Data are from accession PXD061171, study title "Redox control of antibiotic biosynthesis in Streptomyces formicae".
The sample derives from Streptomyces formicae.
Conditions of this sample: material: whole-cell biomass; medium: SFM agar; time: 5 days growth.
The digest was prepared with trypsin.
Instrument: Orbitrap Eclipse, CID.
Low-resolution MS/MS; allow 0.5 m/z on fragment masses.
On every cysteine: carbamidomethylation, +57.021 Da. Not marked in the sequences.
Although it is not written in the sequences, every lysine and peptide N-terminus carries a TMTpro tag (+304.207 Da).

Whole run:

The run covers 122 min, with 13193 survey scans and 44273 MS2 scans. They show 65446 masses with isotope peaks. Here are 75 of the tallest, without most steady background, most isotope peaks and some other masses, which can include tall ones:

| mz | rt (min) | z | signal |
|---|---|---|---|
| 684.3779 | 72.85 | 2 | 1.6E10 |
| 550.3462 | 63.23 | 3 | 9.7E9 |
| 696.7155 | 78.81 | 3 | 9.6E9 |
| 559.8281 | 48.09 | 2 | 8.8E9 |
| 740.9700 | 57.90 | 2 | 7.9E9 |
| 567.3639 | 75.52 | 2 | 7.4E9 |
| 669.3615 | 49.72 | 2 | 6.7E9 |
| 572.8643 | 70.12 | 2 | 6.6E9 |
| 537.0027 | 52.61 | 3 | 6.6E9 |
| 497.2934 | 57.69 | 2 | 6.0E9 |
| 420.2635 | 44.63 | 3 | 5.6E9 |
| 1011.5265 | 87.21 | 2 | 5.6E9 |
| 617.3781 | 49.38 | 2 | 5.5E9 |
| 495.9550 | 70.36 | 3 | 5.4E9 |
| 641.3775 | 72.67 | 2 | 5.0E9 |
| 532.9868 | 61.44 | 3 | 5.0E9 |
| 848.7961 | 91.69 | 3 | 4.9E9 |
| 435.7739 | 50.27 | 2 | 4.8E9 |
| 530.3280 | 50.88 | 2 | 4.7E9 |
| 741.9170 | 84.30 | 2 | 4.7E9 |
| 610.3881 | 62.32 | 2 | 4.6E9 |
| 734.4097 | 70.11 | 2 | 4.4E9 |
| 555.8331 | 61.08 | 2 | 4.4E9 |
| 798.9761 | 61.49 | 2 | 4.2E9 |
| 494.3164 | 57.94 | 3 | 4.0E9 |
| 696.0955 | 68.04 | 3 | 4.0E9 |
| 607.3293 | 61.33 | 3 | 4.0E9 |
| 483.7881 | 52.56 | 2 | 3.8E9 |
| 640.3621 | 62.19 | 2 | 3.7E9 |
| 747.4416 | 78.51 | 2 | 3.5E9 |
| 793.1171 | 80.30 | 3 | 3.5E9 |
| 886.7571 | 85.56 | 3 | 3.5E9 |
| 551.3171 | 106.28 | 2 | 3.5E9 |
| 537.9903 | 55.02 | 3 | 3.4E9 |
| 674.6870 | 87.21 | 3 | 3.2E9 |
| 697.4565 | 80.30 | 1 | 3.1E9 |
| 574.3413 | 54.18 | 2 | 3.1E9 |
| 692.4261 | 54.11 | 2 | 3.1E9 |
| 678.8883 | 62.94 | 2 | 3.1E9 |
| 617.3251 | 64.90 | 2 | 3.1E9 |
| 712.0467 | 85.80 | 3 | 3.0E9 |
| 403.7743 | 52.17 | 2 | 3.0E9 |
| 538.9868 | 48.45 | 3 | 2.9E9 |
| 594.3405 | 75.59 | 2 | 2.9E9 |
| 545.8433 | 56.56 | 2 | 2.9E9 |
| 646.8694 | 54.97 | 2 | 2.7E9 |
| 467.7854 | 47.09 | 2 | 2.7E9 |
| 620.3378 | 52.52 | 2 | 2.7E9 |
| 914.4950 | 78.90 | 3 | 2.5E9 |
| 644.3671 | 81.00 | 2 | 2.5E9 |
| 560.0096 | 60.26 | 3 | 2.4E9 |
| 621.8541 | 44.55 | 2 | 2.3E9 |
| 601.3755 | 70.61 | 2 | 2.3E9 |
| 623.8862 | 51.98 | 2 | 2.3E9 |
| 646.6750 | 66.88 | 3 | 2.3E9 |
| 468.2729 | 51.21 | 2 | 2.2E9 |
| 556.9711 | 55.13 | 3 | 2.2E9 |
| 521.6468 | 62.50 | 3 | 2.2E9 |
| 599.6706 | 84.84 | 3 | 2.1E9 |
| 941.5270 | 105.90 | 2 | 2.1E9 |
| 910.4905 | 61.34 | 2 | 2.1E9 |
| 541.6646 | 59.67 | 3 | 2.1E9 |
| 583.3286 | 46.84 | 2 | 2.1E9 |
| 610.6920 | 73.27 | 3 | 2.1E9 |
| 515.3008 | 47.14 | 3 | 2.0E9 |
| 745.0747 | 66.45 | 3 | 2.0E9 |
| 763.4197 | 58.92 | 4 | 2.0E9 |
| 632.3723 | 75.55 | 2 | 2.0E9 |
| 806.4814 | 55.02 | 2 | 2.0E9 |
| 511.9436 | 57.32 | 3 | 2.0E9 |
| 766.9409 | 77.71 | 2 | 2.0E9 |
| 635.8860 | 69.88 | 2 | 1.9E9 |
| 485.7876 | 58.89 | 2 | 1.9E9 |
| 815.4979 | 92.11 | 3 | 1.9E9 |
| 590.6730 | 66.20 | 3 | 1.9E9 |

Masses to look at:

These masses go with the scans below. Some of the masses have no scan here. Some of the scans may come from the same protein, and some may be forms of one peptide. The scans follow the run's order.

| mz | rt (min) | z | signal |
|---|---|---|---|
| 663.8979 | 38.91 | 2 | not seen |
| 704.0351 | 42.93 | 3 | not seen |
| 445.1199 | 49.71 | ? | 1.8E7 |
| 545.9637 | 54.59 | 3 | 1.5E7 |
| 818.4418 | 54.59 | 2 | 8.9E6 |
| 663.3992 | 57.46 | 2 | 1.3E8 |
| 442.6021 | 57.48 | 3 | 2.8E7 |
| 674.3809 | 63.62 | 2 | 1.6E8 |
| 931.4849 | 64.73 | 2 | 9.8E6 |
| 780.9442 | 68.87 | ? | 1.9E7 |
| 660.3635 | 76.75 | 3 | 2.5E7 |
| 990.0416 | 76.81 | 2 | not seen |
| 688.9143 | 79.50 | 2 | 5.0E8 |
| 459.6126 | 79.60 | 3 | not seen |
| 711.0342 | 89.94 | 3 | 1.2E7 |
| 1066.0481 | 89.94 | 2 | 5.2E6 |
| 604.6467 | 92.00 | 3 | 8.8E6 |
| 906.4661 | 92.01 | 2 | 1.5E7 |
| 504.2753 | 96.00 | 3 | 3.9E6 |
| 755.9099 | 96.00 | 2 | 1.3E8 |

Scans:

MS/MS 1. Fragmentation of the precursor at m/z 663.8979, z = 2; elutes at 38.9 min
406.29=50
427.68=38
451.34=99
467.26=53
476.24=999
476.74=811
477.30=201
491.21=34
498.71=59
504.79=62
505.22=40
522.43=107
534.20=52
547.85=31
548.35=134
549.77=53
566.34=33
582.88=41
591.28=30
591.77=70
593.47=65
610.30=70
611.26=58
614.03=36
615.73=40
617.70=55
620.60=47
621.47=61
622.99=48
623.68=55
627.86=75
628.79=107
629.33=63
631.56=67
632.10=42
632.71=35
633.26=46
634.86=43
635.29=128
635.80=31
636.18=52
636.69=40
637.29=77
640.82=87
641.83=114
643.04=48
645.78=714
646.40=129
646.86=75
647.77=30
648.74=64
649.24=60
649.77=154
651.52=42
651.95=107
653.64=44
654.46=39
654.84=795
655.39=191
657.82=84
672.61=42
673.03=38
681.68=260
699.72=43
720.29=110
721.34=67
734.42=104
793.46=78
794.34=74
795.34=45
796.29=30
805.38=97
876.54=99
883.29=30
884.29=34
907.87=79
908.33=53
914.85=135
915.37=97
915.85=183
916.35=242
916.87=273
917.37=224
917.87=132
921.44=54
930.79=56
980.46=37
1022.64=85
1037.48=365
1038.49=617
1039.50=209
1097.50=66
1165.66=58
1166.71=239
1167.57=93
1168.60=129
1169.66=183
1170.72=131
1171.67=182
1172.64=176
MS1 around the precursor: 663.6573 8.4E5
Rank 1: TQEAAAK
Probability: 85%
Alternative assignments: other [15%]
Peak assignments: 654.84 is parent-H2O²⁺, 646.40 is b(3)-NH3, 635.29 is a(3), 522.43 is y(2), 734.42 is b(4), 876.54 is b(6), 451.34 is y(1), 805.38 is b(5), 793.46 is y(5), 593.47 is y(3), 921.44 is y(6), 534.20 is b(2), 406.29 is b(1)

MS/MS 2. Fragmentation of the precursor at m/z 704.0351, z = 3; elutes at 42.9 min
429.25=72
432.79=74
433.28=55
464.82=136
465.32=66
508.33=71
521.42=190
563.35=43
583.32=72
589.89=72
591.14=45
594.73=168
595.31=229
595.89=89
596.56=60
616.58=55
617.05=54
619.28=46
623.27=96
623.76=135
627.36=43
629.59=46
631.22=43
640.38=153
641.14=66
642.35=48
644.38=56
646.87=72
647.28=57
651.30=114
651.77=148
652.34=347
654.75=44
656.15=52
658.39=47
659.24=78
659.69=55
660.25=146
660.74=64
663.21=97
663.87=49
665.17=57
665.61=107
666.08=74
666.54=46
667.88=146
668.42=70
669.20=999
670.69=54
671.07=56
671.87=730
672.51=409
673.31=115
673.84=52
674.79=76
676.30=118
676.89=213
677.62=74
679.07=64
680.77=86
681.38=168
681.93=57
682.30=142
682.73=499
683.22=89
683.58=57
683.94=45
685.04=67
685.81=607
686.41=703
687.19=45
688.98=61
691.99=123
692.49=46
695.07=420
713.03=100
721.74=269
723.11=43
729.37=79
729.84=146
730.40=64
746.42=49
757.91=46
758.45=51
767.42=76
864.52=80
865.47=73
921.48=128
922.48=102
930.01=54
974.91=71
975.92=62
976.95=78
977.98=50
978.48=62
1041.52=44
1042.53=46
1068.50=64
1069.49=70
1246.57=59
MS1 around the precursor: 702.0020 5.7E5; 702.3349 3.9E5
Rank 1: no peptide assigned

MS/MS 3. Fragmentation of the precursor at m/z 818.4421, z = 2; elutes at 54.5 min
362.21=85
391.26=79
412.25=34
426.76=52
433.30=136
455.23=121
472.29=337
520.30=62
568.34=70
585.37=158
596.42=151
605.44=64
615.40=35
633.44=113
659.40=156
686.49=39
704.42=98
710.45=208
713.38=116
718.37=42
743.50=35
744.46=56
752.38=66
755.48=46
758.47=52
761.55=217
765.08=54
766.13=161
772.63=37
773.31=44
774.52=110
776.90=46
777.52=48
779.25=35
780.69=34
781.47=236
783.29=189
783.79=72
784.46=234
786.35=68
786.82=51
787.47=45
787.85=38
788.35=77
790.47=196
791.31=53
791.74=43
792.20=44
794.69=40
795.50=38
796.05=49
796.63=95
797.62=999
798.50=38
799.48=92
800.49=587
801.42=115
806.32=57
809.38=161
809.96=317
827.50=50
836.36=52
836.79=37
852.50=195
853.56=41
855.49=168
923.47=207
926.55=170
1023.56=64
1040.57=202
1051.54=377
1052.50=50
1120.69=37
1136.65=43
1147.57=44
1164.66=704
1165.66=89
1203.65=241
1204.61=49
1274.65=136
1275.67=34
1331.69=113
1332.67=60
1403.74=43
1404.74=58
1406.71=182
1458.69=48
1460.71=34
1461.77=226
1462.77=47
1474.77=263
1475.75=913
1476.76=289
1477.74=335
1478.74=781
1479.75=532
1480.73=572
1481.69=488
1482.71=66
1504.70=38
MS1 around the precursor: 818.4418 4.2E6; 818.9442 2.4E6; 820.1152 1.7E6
Rank 1: GAYNAAAQLPAER
Probability: 99%
Peak assignments: 1164.66 is b(9), 1051.54 is b(8), 472.29 is y(4), 1203.65 is y(11), 781.47 is b(5), 784.46 is y(7), 1461.77 is b(12), 710.45 is b(4), 923.47 is b(7), 1040.57 is y(10), 852.50 is b(6), 926.55 is y(9), 855.49 is y(8), 809.38 is parent-H2O²⁺, 585.37 is y(5), 596.42 is b(3), 1274.65 is y(12), 433.30 is b(2), 455.23 is y(4)-NH3, 713.38 is y(6), 1165.66 is b(9) M+1, 362.21 is b(1), 1052.50 is b(8) M+1, 1204.61 is y(11) M+1, 1462.77 is b(12) M+1, 1147.57 is b(9)-NH3, 1136.65 is a(9), 853.56 is b(6) M+1, 1275.67 is y(12) M+1

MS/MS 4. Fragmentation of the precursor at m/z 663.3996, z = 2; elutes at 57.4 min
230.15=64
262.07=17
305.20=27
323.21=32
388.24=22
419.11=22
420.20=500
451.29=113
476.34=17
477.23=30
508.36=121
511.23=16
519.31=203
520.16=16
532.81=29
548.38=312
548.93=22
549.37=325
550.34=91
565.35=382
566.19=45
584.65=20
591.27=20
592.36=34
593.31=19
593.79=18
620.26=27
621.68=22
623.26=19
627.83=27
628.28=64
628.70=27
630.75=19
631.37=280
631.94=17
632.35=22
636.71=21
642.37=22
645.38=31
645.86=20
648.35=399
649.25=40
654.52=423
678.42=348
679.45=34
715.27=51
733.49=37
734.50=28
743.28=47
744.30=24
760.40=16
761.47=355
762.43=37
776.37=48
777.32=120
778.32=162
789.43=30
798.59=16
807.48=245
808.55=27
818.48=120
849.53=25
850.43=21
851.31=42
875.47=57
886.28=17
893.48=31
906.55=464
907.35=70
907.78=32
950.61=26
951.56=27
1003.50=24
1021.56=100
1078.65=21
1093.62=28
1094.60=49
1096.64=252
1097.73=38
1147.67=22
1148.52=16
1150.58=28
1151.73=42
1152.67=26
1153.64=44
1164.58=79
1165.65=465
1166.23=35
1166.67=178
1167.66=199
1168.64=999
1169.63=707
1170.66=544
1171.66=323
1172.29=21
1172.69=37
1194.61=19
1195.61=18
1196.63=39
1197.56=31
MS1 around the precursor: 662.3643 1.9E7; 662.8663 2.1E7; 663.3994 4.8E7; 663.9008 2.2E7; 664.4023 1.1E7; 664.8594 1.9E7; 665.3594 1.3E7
Rank 1: DVELGGK
Probability: 99%
Peak assignments: 420.20 is b(1), 906.55 is y(6), 654.52 is parent-H2O²⁺, 648.35 is b(3), 565.35 is y(3), 761.47 is b(4), 678.42 is y(4), 548.38 is y(3)-NH3, 631.37 is b(3)-NH3, 807.48 is y(5), 519.31 is b(2), 508.36 is y(2), 818.48 is b(5), 451.29 is y(1), 907.35 is y(6) M+1, 875.47 is b(6), 566.19 is y(3) M+1, 649.25 is b(3) M+1, 762.43 is b(4) M+1, 679.45 is y(4) M+1, 789.43 is y(5)-H2O, 808.55 is y(5) M+1, 620.26 is a(3), 520.16 is b(2) M+1

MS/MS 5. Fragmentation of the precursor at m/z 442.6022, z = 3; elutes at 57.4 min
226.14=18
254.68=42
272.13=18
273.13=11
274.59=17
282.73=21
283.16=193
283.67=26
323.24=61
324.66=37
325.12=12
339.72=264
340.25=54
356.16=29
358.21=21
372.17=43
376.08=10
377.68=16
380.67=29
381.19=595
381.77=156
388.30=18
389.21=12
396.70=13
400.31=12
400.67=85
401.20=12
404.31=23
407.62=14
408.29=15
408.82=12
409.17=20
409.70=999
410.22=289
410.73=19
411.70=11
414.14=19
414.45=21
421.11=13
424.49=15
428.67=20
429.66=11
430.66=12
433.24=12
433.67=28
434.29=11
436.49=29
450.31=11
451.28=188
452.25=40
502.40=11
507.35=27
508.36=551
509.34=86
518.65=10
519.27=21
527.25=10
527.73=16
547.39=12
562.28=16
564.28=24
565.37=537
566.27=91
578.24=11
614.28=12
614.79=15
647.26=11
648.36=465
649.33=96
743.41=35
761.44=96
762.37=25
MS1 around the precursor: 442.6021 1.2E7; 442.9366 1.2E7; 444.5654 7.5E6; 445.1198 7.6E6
Same neutral mass as scan 4, in a different charge state and at about the same time. Shared peaks include scan 4's b(2), b(3), b(4), y(1), y(2) and y(3).
Rank 1: DVELGGK
Probability: 99%
Peak assignments: 409.70 is b(5)²⁺, 381.19 is b(4)²⁺, 508.36 is y(2), 565.37 is y(3), 648.36 is b(3), 339.72 is y(4)²⁺, 283.16 is y(3)²⁺, 451.28 is y(1), 761.44 is b(4), 649.33 is b(3) M+1, 566.27 is y(3) M+1, 509.34 is y(2) M+1, 400.67 is b(5)-H2O²⁺, 254.68 is y(2)²⁺, 452.25 is y(1) M+1, 743.41 is b(4)-H2O, 762.37 is b(4) M+1, 404.31 is y(5)²⁺, 519.27 is b(2)

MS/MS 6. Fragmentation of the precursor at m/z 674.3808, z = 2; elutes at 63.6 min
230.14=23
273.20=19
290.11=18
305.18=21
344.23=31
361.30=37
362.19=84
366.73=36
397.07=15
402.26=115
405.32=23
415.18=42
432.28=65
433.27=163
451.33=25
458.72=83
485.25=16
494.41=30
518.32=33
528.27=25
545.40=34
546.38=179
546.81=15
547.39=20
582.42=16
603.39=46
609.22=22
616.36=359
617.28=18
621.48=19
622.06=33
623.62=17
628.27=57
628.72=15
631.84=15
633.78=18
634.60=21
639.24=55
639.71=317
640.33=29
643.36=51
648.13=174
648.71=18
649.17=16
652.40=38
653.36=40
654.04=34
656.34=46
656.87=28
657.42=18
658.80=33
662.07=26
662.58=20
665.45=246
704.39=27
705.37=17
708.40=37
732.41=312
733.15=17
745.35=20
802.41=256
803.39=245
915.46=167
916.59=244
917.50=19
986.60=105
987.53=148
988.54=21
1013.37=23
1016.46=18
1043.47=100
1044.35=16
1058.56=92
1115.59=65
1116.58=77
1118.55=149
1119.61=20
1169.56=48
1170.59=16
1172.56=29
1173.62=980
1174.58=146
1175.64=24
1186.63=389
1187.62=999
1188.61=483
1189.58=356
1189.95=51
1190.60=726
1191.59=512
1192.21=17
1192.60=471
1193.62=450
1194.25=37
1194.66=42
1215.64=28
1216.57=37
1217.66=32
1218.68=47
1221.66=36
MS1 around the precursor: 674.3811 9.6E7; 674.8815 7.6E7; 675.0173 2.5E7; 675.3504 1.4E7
Rank 1: GALGEALAADR
Probability: 99%
Peak assignments: 1173.62 is b(10), 616.36 is y(6), 732.41 is b(5), 802.41 is y(8), 665.45 is parent-H2O²⁺, 916.59 is b(7), 546.38 is b(3), 915.46 is y(9), 433.27 is b(2), 987.53 is b(8), 1174.58 is b(10) M+1, 986.60 is y(10), 1058.56 is b(9), 362.19 is b(1), 458.72 is y(9)²⁺, 432.28 is y(4), 603.39 is b(4), 361.30 is y(3), 545.40 is y(5), 518.32 is a(3), 344.23 is y(3)-NH3, 704.39 is a(5), 405.32 is a(2), 988.54 is b(8) M+1, 917.50 is b(7) M+1, 617.28 is y(6) M+1, 290.11 is y(2)

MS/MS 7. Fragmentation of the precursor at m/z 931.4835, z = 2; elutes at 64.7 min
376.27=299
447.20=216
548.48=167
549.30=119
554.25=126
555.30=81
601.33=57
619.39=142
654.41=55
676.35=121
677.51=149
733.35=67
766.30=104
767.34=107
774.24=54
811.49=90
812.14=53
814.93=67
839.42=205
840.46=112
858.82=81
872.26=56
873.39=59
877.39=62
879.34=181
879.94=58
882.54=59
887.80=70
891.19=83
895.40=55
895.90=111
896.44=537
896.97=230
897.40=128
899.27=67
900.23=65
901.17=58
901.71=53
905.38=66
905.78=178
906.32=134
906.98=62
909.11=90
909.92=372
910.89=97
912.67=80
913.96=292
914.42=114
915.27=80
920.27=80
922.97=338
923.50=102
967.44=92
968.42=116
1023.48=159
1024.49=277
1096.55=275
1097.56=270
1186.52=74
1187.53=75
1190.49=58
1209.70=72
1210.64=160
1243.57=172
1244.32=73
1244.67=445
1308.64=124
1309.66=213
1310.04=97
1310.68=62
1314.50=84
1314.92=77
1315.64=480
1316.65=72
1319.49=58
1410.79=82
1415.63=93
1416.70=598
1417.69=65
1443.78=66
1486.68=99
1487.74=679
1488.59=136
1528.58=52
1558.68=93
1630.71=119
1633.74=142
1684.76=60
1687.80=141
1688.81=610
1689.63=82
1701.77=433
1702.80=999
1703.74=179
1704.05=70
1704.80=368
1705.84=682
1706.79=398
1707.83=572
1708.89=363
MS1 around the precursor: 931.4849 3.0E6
Rank 1: AATAGYGAEIVTYDR
Probability: 99%
Peak assignments: 896.44 is b(7), 376.27 is b(1), 1096.55 is b(9), 447.20 is b(2), 839.42 is b(6), 1243.57 is y(11), 1023.48 is y(9), 619.39 is b(4), 1687.80 is b(14), 554.25 is y(4), 1308.64 is b(11), 676.35 is b(5), 840.46 is b(6) M+1, 766.30 is y(6), 1486.68 is y(14), 1415.63 is y(13), 967.44 is b(8), 811.49 is a(6), 1314.50 is y(12), 1186.52 is y(10), 1209.70 is b(10), 877.39 is y(7)-H2O, 601.33 is b(4)-H2O, 895.40 is y(7)

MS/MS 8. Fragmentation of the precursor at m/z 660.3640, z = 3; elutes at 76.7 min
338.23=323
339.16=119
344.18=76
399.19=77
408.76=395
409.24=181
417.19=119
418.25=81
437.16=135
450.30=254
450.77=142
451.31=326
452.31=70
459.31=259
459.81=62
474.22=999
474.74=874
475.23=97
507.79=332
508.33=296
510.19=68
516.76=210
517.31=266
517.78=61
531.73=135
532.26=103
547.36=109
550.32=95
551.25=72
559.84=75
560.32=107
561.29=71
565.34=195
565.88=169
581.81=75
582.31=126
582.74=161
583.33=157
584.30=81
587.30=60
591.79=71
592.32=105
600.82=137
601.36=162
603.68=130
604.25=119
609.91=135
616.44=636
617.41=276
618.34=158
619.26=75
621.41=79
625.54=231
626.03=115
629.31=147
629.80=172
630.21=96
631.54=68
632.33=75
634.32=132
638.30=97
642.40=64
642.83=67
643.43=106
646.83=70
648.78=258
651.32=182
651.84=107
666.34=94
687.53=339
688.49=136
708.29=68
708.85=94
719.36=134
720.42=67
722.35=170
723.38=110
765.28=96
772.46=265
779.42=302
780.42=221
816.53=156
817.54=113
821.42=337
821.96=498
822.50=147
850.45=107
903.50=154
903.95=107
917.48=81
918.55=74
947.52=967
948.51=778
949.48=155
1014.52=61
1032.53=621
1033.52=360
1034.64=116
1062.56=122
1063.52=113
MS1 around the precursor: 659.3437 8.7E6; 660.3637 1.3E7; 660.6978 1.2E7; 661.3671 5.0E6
Rank 1: VLVAETDPAGGDLVYR
Probability: 99%
Peak assignments: 474.22 is y(9)²⁺, 947.52 is y(9), 616.44 is b(3), 1032.53 is b(7), 1033.52 is b(7) M+1, 687.53 is b(4), 821.42 is b(14)²⁺, 338.23 is y(2), 779.42 is y(7), 617.41 is b(3) M+1, 517.31 is b(2), 565.34 is b(8)²⁺, 722.35 is y(6), 816.53 is b(5), 600.82 is b(9)²⁺, 688.49 is b(4) M+1, 531.73 is y(10)²⁺, 437.16 is y(3), 582.31 is y(11)²⁺, 1062.56 is y(10), 850.45 is y(8), 550.32 is y(4), 917.48 is b(6), 646.83 is y(12)²⁺, 1014.52 is b(7)-H2O

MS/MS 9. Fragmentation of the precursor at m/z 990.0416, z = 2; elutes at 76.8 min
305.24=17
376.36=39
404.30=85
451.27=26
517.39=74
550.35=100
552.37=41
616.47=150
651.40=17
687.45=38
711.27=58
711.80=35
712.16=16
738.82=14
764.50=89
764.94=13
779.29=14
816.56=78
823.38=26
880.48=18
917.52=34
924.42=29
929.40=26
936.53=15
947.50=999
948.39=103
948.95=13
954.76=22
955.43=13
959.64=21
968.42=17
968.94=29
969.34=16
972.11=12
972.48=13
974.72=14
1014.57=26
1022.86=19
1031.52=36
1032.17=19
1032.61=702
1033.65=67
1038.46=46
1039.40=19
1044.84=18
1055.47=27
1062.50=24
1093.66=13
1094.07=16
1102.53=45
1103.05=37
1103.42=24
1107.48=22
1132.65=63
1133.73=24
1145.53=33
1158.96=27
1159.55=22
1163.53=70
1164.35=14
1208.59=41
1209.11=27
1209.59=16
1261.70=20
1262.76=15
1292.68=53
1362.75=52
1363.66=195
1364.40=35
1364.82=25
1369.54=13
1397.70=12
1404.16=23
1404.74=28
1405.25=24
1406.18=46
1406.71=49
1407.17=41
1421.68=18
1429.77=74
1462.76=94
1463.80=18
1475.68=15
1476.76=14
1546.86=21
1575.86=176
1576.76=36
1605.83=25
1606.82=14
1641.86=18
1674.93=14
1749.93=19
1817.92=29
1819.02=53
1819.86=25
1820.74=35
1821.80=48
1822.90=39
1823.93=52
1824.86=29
The same neutral mass as scan 8, at another charge and at about the same time. The peaks in common include scan 8's b(3), b(4), b(5), b(6), b(7), y(4), y(9) and y(10).
Rank 1: VLVAETDPAGGDLVYR
Probability: 99%
Peak assignments: 947.50 is y(9), 1032.61 is b(7), 1363.66 is y(13), 1575.86 is y(15), 616.47 is b(3), 948.39 is y(9) M+1, 550.35 is y(4), 1462.76 is y(14), 404.30 is b(1), 816.56 is b(5), 517.39 is b(2), 1429.77 is b(12), 1163.53 is y(11), 1033.65 is b(7) M+1, 1292.68 is y(12), 376.36 is a(1), 687.45 is b(4), 1576.76 is y(15) M+1, 917.52 is b(6), 1145.53 is y(11)-H2O, 1014.57 is b(7)-H2O, 1062.50 is y(10), 1463.80 is y(14) M+1, 1164.35 is y(11) M+1

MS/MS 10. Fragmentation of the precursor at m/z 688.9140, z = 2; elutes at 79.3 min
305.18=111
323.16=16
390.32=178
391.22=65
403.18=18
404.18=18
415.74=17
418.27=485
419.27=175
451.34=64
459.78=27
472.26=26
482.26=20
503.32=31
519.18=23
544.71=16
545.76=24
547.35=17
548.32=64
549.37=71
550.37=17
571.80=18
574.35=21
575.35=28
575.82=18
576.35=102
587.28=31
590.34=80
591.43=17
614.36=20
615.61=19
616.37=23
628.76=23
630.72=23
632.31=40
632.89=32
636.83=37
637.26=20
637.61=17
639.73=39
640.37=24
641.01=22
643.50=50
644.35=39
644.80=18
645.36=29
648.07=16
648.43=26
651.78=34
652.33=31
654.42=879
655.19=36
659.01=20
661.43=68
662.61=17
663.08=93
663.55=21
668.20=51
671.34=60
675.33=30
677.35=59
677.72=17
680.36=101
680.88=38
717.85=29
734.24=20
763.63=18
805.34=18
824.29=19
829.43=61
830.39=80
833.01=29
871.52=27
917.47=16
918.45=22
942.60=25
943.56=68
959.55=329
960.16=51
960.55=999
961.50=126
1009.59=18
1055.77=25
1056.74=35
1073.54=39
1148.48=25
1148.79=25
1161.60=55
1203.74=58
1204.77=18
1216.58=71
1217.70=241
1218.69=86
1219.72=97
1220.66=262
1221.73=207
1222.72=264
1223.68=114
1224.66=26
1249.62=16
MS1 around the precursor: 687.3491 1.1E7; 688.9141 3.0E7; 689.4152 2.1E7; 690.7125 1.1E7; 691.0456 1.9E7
Rank 1: IPQGEILFR
Probability: 95%
Peak assignments: 418.27 is b(1), 959.55 is y(8), 390.32 is a(1), 419.27 is b(1) M+1, 305.18 is y(2)-NH3, 548.32 is y(4), 829.43 is b(5), 677.35 is y(5), 643.50 is b(3), 1055.77 is b(7)

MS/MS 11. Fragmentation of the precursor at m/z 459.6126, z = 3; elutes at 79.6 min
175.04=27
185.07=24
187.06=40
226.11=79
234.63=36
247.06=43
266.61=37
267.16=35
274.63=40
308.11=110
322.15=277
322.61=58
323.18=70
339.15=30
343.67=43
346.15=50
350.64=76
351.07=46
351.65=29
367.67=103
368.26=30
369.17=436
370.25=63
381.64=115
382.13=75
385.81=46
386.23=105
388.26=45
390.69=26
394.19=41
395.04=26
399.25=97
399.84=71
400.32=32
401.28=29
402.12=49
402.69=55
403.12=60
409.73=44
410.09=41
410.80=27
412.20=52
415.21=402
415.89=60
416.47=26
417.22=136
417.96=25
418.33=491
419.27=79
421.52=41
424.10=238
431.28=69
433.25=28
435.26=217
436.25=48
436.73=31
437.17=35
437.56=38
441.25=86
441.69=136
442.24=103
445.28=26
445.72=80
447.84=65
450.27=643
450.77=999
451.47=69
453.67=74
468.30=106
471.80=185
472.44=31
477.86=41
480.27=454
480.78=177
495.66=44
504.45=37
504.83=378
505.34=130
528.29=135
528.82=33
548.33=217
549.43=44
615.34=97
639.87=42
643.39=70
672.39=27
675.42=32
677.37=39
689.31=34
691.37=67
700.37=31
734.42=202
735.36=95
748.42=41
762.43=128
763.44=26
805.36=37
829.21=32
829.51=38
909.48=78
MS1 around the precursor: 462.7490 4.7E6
The same neutral mass as scan 10, in a different charge state and at about the same time. Recurring here: scan 10's b(1), b(3), b(5), y(4) and y(5).
Rank 1: IPQGEILFR
Probability: 99%
Peak assignments: 418.33 is b(1), 480.27 is y(8)²⁺, 415.21 is b(5)²⁺, 322.15 is y(2), 548.33 is y(4), 435.26 is y(3), 734.42 is y(6), 417.22 is y(3)-H2O, 528.29 is b(7)²⁺, 367.67 is y(6)²⁺, 615.34 is a(3), 735.36 is y(6) M+1, 419.27 is b(1) M+1, 643.39 is b(3), 436.25 is y(3) M+1, 549.43 is y(4) M+1, 677.37 is y(5), 829.51 is b(5), 700.37 is b(4), 175.04 is y(1)

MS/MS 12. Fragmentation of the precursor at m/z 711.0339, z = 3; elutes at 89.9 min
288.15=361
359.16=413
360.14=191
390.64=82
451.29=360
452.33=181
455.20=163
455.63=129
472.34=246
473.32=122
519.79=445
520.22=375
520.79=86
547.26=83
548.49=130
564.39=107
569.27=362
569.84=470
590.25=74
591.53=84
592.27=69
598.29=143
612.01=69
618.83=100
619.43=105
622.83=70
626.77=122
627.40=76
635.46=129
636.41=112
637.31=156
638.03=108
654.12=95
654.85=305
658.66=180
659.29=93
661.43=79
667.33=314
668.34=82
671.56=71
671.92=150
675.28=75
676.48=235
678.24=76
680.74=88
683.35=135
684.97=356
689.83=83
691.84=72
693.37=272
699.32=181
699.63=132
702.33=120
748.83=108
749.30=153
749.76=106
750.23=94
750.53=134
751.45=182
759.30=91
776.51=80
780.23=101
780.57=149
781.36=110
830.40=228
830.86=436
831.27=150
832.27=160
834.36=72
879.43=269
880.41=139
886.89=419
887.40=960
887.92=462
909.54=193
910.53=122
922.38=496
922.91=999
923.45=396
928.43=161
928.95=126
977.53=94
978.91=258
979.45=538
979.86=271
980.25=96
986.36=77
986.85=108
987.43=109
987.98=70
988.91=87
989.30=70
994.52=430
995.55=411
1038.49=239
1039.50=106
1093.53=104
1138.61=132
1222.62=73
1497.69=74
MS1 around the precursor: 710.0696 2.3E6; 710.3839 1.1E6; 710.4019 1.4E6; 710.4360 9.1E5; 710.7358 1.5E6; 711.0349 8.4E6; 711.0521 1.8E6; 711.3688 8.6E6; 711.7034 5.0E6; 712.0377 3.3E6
Rank 1: FTNLEEVDEDYIALR
Probability: 99%
Peak assignments: 922.91 is b(13)²⁺, 887.40 is b(12)²⁺, 979.45 is b(14)²⁺, 519.79 is b(6)²⁺, 830.86 is b(11)²⁺, 994.52 is y(8), 359.16 is y(3), 569.27 is b(7)²⁺, 288.15 is y(2), 667.33 is b(3), 879.43 is y(7), 472.34 is y(4), 1038.49 is b(6), 676.48 is y(11)²⁺, 909.54 is b(5), 749.30 is b(10)²⁺, 880.41 is y(7) M+1, 635.46 is y(5), 626.77 is b(8)²⁺, 910.53 is b(5) M+1, 1039.50 is b(6) M+1, 1093.53 is y(9), 547.26 is y(9)²⁺, 668.34 is b(3) M+1, 1222.62 is y(10), 691.84 is b(9)²⁺, 612.01 is y(10)²⁺

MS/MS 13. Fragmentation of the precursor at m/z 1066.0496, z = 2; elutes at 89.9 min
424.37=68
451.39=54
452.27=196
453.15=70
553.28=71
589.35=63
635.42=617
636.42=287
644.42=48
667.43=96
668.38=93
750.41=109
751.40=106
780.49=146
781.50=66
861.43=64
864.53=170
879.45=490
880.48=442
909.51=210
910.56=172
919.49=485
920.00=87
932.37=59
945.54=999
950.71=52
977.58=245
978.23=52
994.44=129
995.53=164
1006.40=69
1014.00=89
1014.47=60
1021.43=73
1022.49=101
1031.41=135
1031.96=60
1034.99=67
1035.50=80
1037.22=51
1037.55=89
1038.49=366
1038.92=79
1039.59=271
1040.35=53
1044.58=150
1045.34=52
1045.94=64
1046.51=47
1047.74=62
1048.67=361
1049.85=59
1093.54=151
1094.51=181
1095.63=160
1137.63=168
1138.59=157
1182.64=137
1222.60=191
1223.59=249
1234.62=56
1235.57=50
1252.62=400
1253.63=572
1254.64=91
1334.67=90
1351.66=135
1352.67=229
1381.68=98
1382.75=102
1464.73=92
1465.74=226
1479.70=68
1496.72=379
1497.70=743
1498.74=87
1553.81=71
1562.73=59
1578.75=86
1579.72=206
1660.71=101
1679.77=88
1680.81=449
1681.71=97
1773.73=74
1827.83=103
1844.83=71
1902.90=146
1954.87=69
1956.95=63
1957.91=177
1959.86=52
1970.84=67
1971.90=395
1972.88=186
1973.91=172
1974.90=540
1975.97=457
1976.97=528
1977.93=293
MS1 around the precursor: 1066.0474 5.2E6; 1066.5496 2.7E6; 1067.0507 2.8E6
The same neutral mass as scan 12, in a different charge state and at about the same time. Shared peaks include that scan's b(3), b(5), b(6), y(5), y(7), y(8), y(9) and y(10).
Rank 1: FTNLEEVDEDYIALR
Probability: 99%
Peak assignments: 635.42 is y(5), 879.45 is y(7), 1252.62 is b(8), 1496.72 is b(10), 1038.49 is b(6), 636.42 is y(5) M+1, 909.51 is b(5), 452.27 is b(1), 1222.60 is y(10), 1137.63 is b(7), 1093.54 is y(9), 780.49 is b(4), 1351.66 is y(11), 994.44 is y(8), 750.41 is y(6), 1382.75 is b(9) M+1, 1381.68 is b(9), 667.43 is b(3), 1464.73 is y(12), 1334.67 is y(11)-NH3, 1679.77 is y(14), 1578.75 is y(13), 1021.43 is b(6)-NH3, 553.28 is b(2), 453.15 is b(1) M+1, 424.37 is a(1), 1479.70 is b(10)-NH3, 781.50 is b(4) M+1, 861.43 is y(7)-H2O, 1956.95 is b(14), 1234.62 is b(8)-H2O

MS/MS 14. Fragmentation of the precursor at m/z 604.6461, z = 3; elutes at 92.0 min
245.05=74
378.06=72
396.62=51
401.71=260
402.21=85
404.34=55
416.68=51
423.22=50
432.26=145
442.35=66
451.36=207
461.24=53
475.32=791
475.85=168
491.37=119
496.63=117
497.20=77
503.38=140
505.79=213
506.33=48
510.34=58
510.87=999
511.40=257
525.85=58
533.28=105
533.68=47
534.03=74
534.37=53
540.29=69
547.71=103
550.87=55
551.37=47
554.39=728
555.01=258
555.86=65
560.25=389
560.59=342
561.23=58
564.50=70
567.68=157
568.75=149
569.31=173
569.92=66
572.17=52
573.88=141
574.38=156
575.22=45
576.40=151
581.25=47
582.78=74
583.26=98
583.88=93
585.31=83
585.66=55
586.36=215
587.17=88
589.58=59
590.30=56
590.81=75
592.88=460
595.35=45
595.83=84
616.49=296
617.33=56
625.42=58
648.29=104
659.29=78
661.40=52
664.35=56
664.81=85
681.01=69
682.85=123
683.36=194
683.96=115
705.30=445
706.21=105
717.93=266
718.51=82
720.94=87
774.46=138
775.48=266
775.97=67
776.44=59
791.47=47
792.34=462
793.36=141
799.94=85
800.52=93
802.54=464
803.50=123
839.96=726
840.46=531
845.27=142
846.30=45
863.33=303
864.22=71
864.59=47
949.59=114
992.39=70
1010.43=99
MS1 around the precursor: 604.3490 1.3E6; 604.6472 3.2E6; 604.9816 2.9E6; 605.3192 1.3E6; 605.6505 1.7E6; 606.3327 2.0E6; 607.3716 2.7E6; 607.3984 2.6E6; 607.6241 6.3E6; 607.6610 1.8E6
Rank 1: VVLWFASGNRDED
Probability: 99%
Peak assignments: 510.87 is b(6)²⁺, 475.32 is a(2), 554.39 is b(7)²⁺, 839.96 is b(12)²⁺, 802.54 is b(4), 792.34 is y(7), 705.30 is y(6), 863.33 is y(8), 616.49 is b(3), 717.93 is b(10)²⁺, 775.48 is b(11)²⁺, 505.79 is y(9)²⁺, 432.26 is y(8)²⁺, 573.88 is b(8)-H2O²⁺, 793.36 is y(7) M+1, 503.38 is b(2), 803.50 is b(4) M+1, 949.59 is b(5), 706.21 is y(6) M+1, 648.29 is y(5), 1010.43 is y(9), 378.06 is y(3), 864.22 is y(8) M+1, 617.33 is b(3) M+1, 404.34 is b(1)

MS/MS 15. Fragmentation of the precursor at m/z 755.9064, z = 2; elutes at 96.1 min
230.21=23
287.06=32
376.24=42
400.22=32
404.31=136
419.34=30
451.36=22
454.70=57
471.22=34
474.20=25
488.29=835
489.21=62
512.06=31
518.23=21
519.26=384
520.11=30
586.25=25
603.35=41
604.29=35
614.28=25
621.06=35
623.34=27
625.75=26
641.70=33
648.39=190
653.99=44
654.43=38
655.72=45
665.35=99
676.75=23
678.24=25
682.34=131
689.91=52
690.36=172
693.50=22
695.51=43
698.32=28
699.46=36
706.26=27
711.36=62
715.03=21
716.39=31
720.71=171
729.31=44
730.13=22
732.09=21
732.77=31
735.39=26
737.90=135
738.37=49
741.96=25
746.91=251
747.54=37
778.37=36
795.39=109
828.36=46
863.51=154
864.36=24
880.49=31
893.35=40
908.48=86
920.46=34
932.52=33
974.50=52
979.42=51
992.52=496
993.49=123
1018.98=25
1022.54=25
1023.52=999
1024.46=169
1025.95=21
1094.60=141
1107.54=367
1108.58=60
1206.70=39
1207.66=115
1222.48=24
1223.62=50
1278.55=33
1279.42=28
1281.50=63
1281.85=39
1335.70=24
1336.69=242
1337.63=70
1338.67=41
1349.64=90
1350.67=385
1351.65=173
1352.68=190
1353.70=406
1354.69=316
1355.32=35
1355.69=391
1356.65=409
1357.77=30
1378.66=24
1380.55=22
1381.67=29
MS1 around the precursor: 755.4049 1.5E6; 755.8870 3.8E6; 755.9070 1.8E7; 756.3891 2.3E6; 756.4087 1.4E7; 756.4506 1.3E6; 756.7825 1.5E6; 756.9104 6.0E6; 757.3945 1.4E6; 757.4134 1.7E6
Rank 1: VDEFLDALER
Probability: 99%
Peak assignments: 1023.52 is b(6), 488.29 is y(4), 992.52 is y(8), 519.26 is b(2), 1107.54 is y(9), 746.91 is parent-H2O²⁺, 1336.69 is b(9), 648.39 is b(3), 1024.46 is b(6) M+1, 863.51 is y(7), 1094.60 is b(7), 404.31 is b(1), 993.49 is y(8) M+1, 1207.66 is b(8), 795.39 is b(4), 908.48 is b(5), 1337.63 is b(9) M+1, 489.21 is y(4) M+1, 1108.58 is y(9) M+1, 974.50 is y(8)-H2O, 376.24 is a(1), 603.35 is y(5), 699.46 is y(6)-NH3, 471.22 is y(4)-NH3, 400.22 is y(3)-NH3, 880.49 is a(5), 716.39 is y(6), 520.11 is b(2) M+1, 698.32 is y(6)-H2O, 586.25 is y(5)-NH3, 864.36 is y(7) M+1

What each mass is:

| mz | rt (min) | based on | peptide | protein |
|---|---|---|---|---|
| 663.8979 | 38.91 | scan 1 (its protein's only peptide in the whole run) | TQEAAAK | Arsenate reductase (A0A291Q6I9) (rests on one peptide) |
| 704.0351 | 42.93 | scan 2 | unlabelled | - |
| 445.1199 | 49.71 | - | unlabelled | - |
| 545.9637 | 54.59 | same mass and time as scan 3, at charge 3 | GAYNAAAQLPAER | threonine ammonia-lyase (A0A291Q3D2) |
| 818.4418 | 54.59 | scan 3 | GAYNAAAQLPAER | threonine ammonia-lyase (A0A291Q3D2) |
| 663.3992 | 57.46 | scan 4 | DVELGGK | Putative cytochrome P450 hydroxylase (A0A291Q7Z9) |
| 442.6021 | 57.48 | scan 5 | DVELGGK | Putative cytochrome P450 hydroxylase (A0A291Q7Z9) |
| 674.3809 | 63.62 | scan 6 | GALGEALAADR | threonine ammonia-lyase (A0A291Q3D2) |
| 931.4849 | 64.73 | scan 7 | AATAGYGAEIVTYDR | threonine ammonia-lyase (A0A291Q3D2) |
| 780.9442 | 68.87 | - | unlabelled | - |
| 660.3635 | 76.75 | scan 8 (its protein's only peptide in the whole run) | VLVAETDPAGGDLVYR | Uncharacterized protein (A0A291QE07) (rests on one peptide) |
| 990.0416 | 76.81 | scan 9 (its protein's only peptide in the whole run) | VLVAETDPAGGDLVYR | Uncharacterized protein (A0A291QE07) (rests on one peptide) |
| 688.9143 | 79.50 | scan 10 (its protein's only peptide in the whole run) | IPQGEILFR | Oligopeptide transport system permease protein OppB (A0A291QF49) (rests on one peptide) |
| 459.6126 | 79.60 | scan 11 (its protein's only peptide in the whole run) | IPQGEILFR | Oligopeptide transport system permease protein OppB (A0A291QF49) (rests on one peptide) |
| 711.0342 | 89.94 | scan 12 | FTNLEEVDEDYIALR | Putative cytochrome P450 hydroxylase (A0A291Q7Z9) |
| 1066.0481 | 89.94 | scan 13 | FTNLEEVDEDYIALR | Putative cytochrome P450 hydroxylase (A0A291Q7Z9) |
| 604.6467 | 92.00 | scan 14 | VVLWFASGNRDED | Putative cytochrome P450 hydroxylase (A0A291Q7Z9) |
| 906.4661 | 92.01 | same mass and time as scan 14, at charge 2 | VVLWFASGNRDED | Putative cytochrome P450 hydroxylase (A0A291Q7Z9) |
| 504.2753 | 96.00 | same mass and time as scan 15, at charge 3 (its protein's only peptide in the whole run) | VDEFLDALER | Putative two-component system response regulator (A0A291Q9R4) (rests on one peptide) |
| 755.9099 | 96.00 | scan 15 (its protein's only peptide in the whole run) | VDEFLDALER | Putative two-component system response regulator (A0A291Q9R4) (rests on one peptide) |

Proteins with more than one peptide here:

- Scans 3, 6 and 7: 3 peptides of threonine ammonia-lyase (KY5_0977, A0A291Q3D2). These scans cover residues 59-71, 113-127 and 133-143 of its 327 residues.
- Scans 4, 5, 12, 13 and 14: 3 peptides of Putative cytochrome P450 hydroxylase (KY5_2597, A0A291Q7Z9). These scans cover residues 78-92, 319-325 and 333-345 of its 424 residues.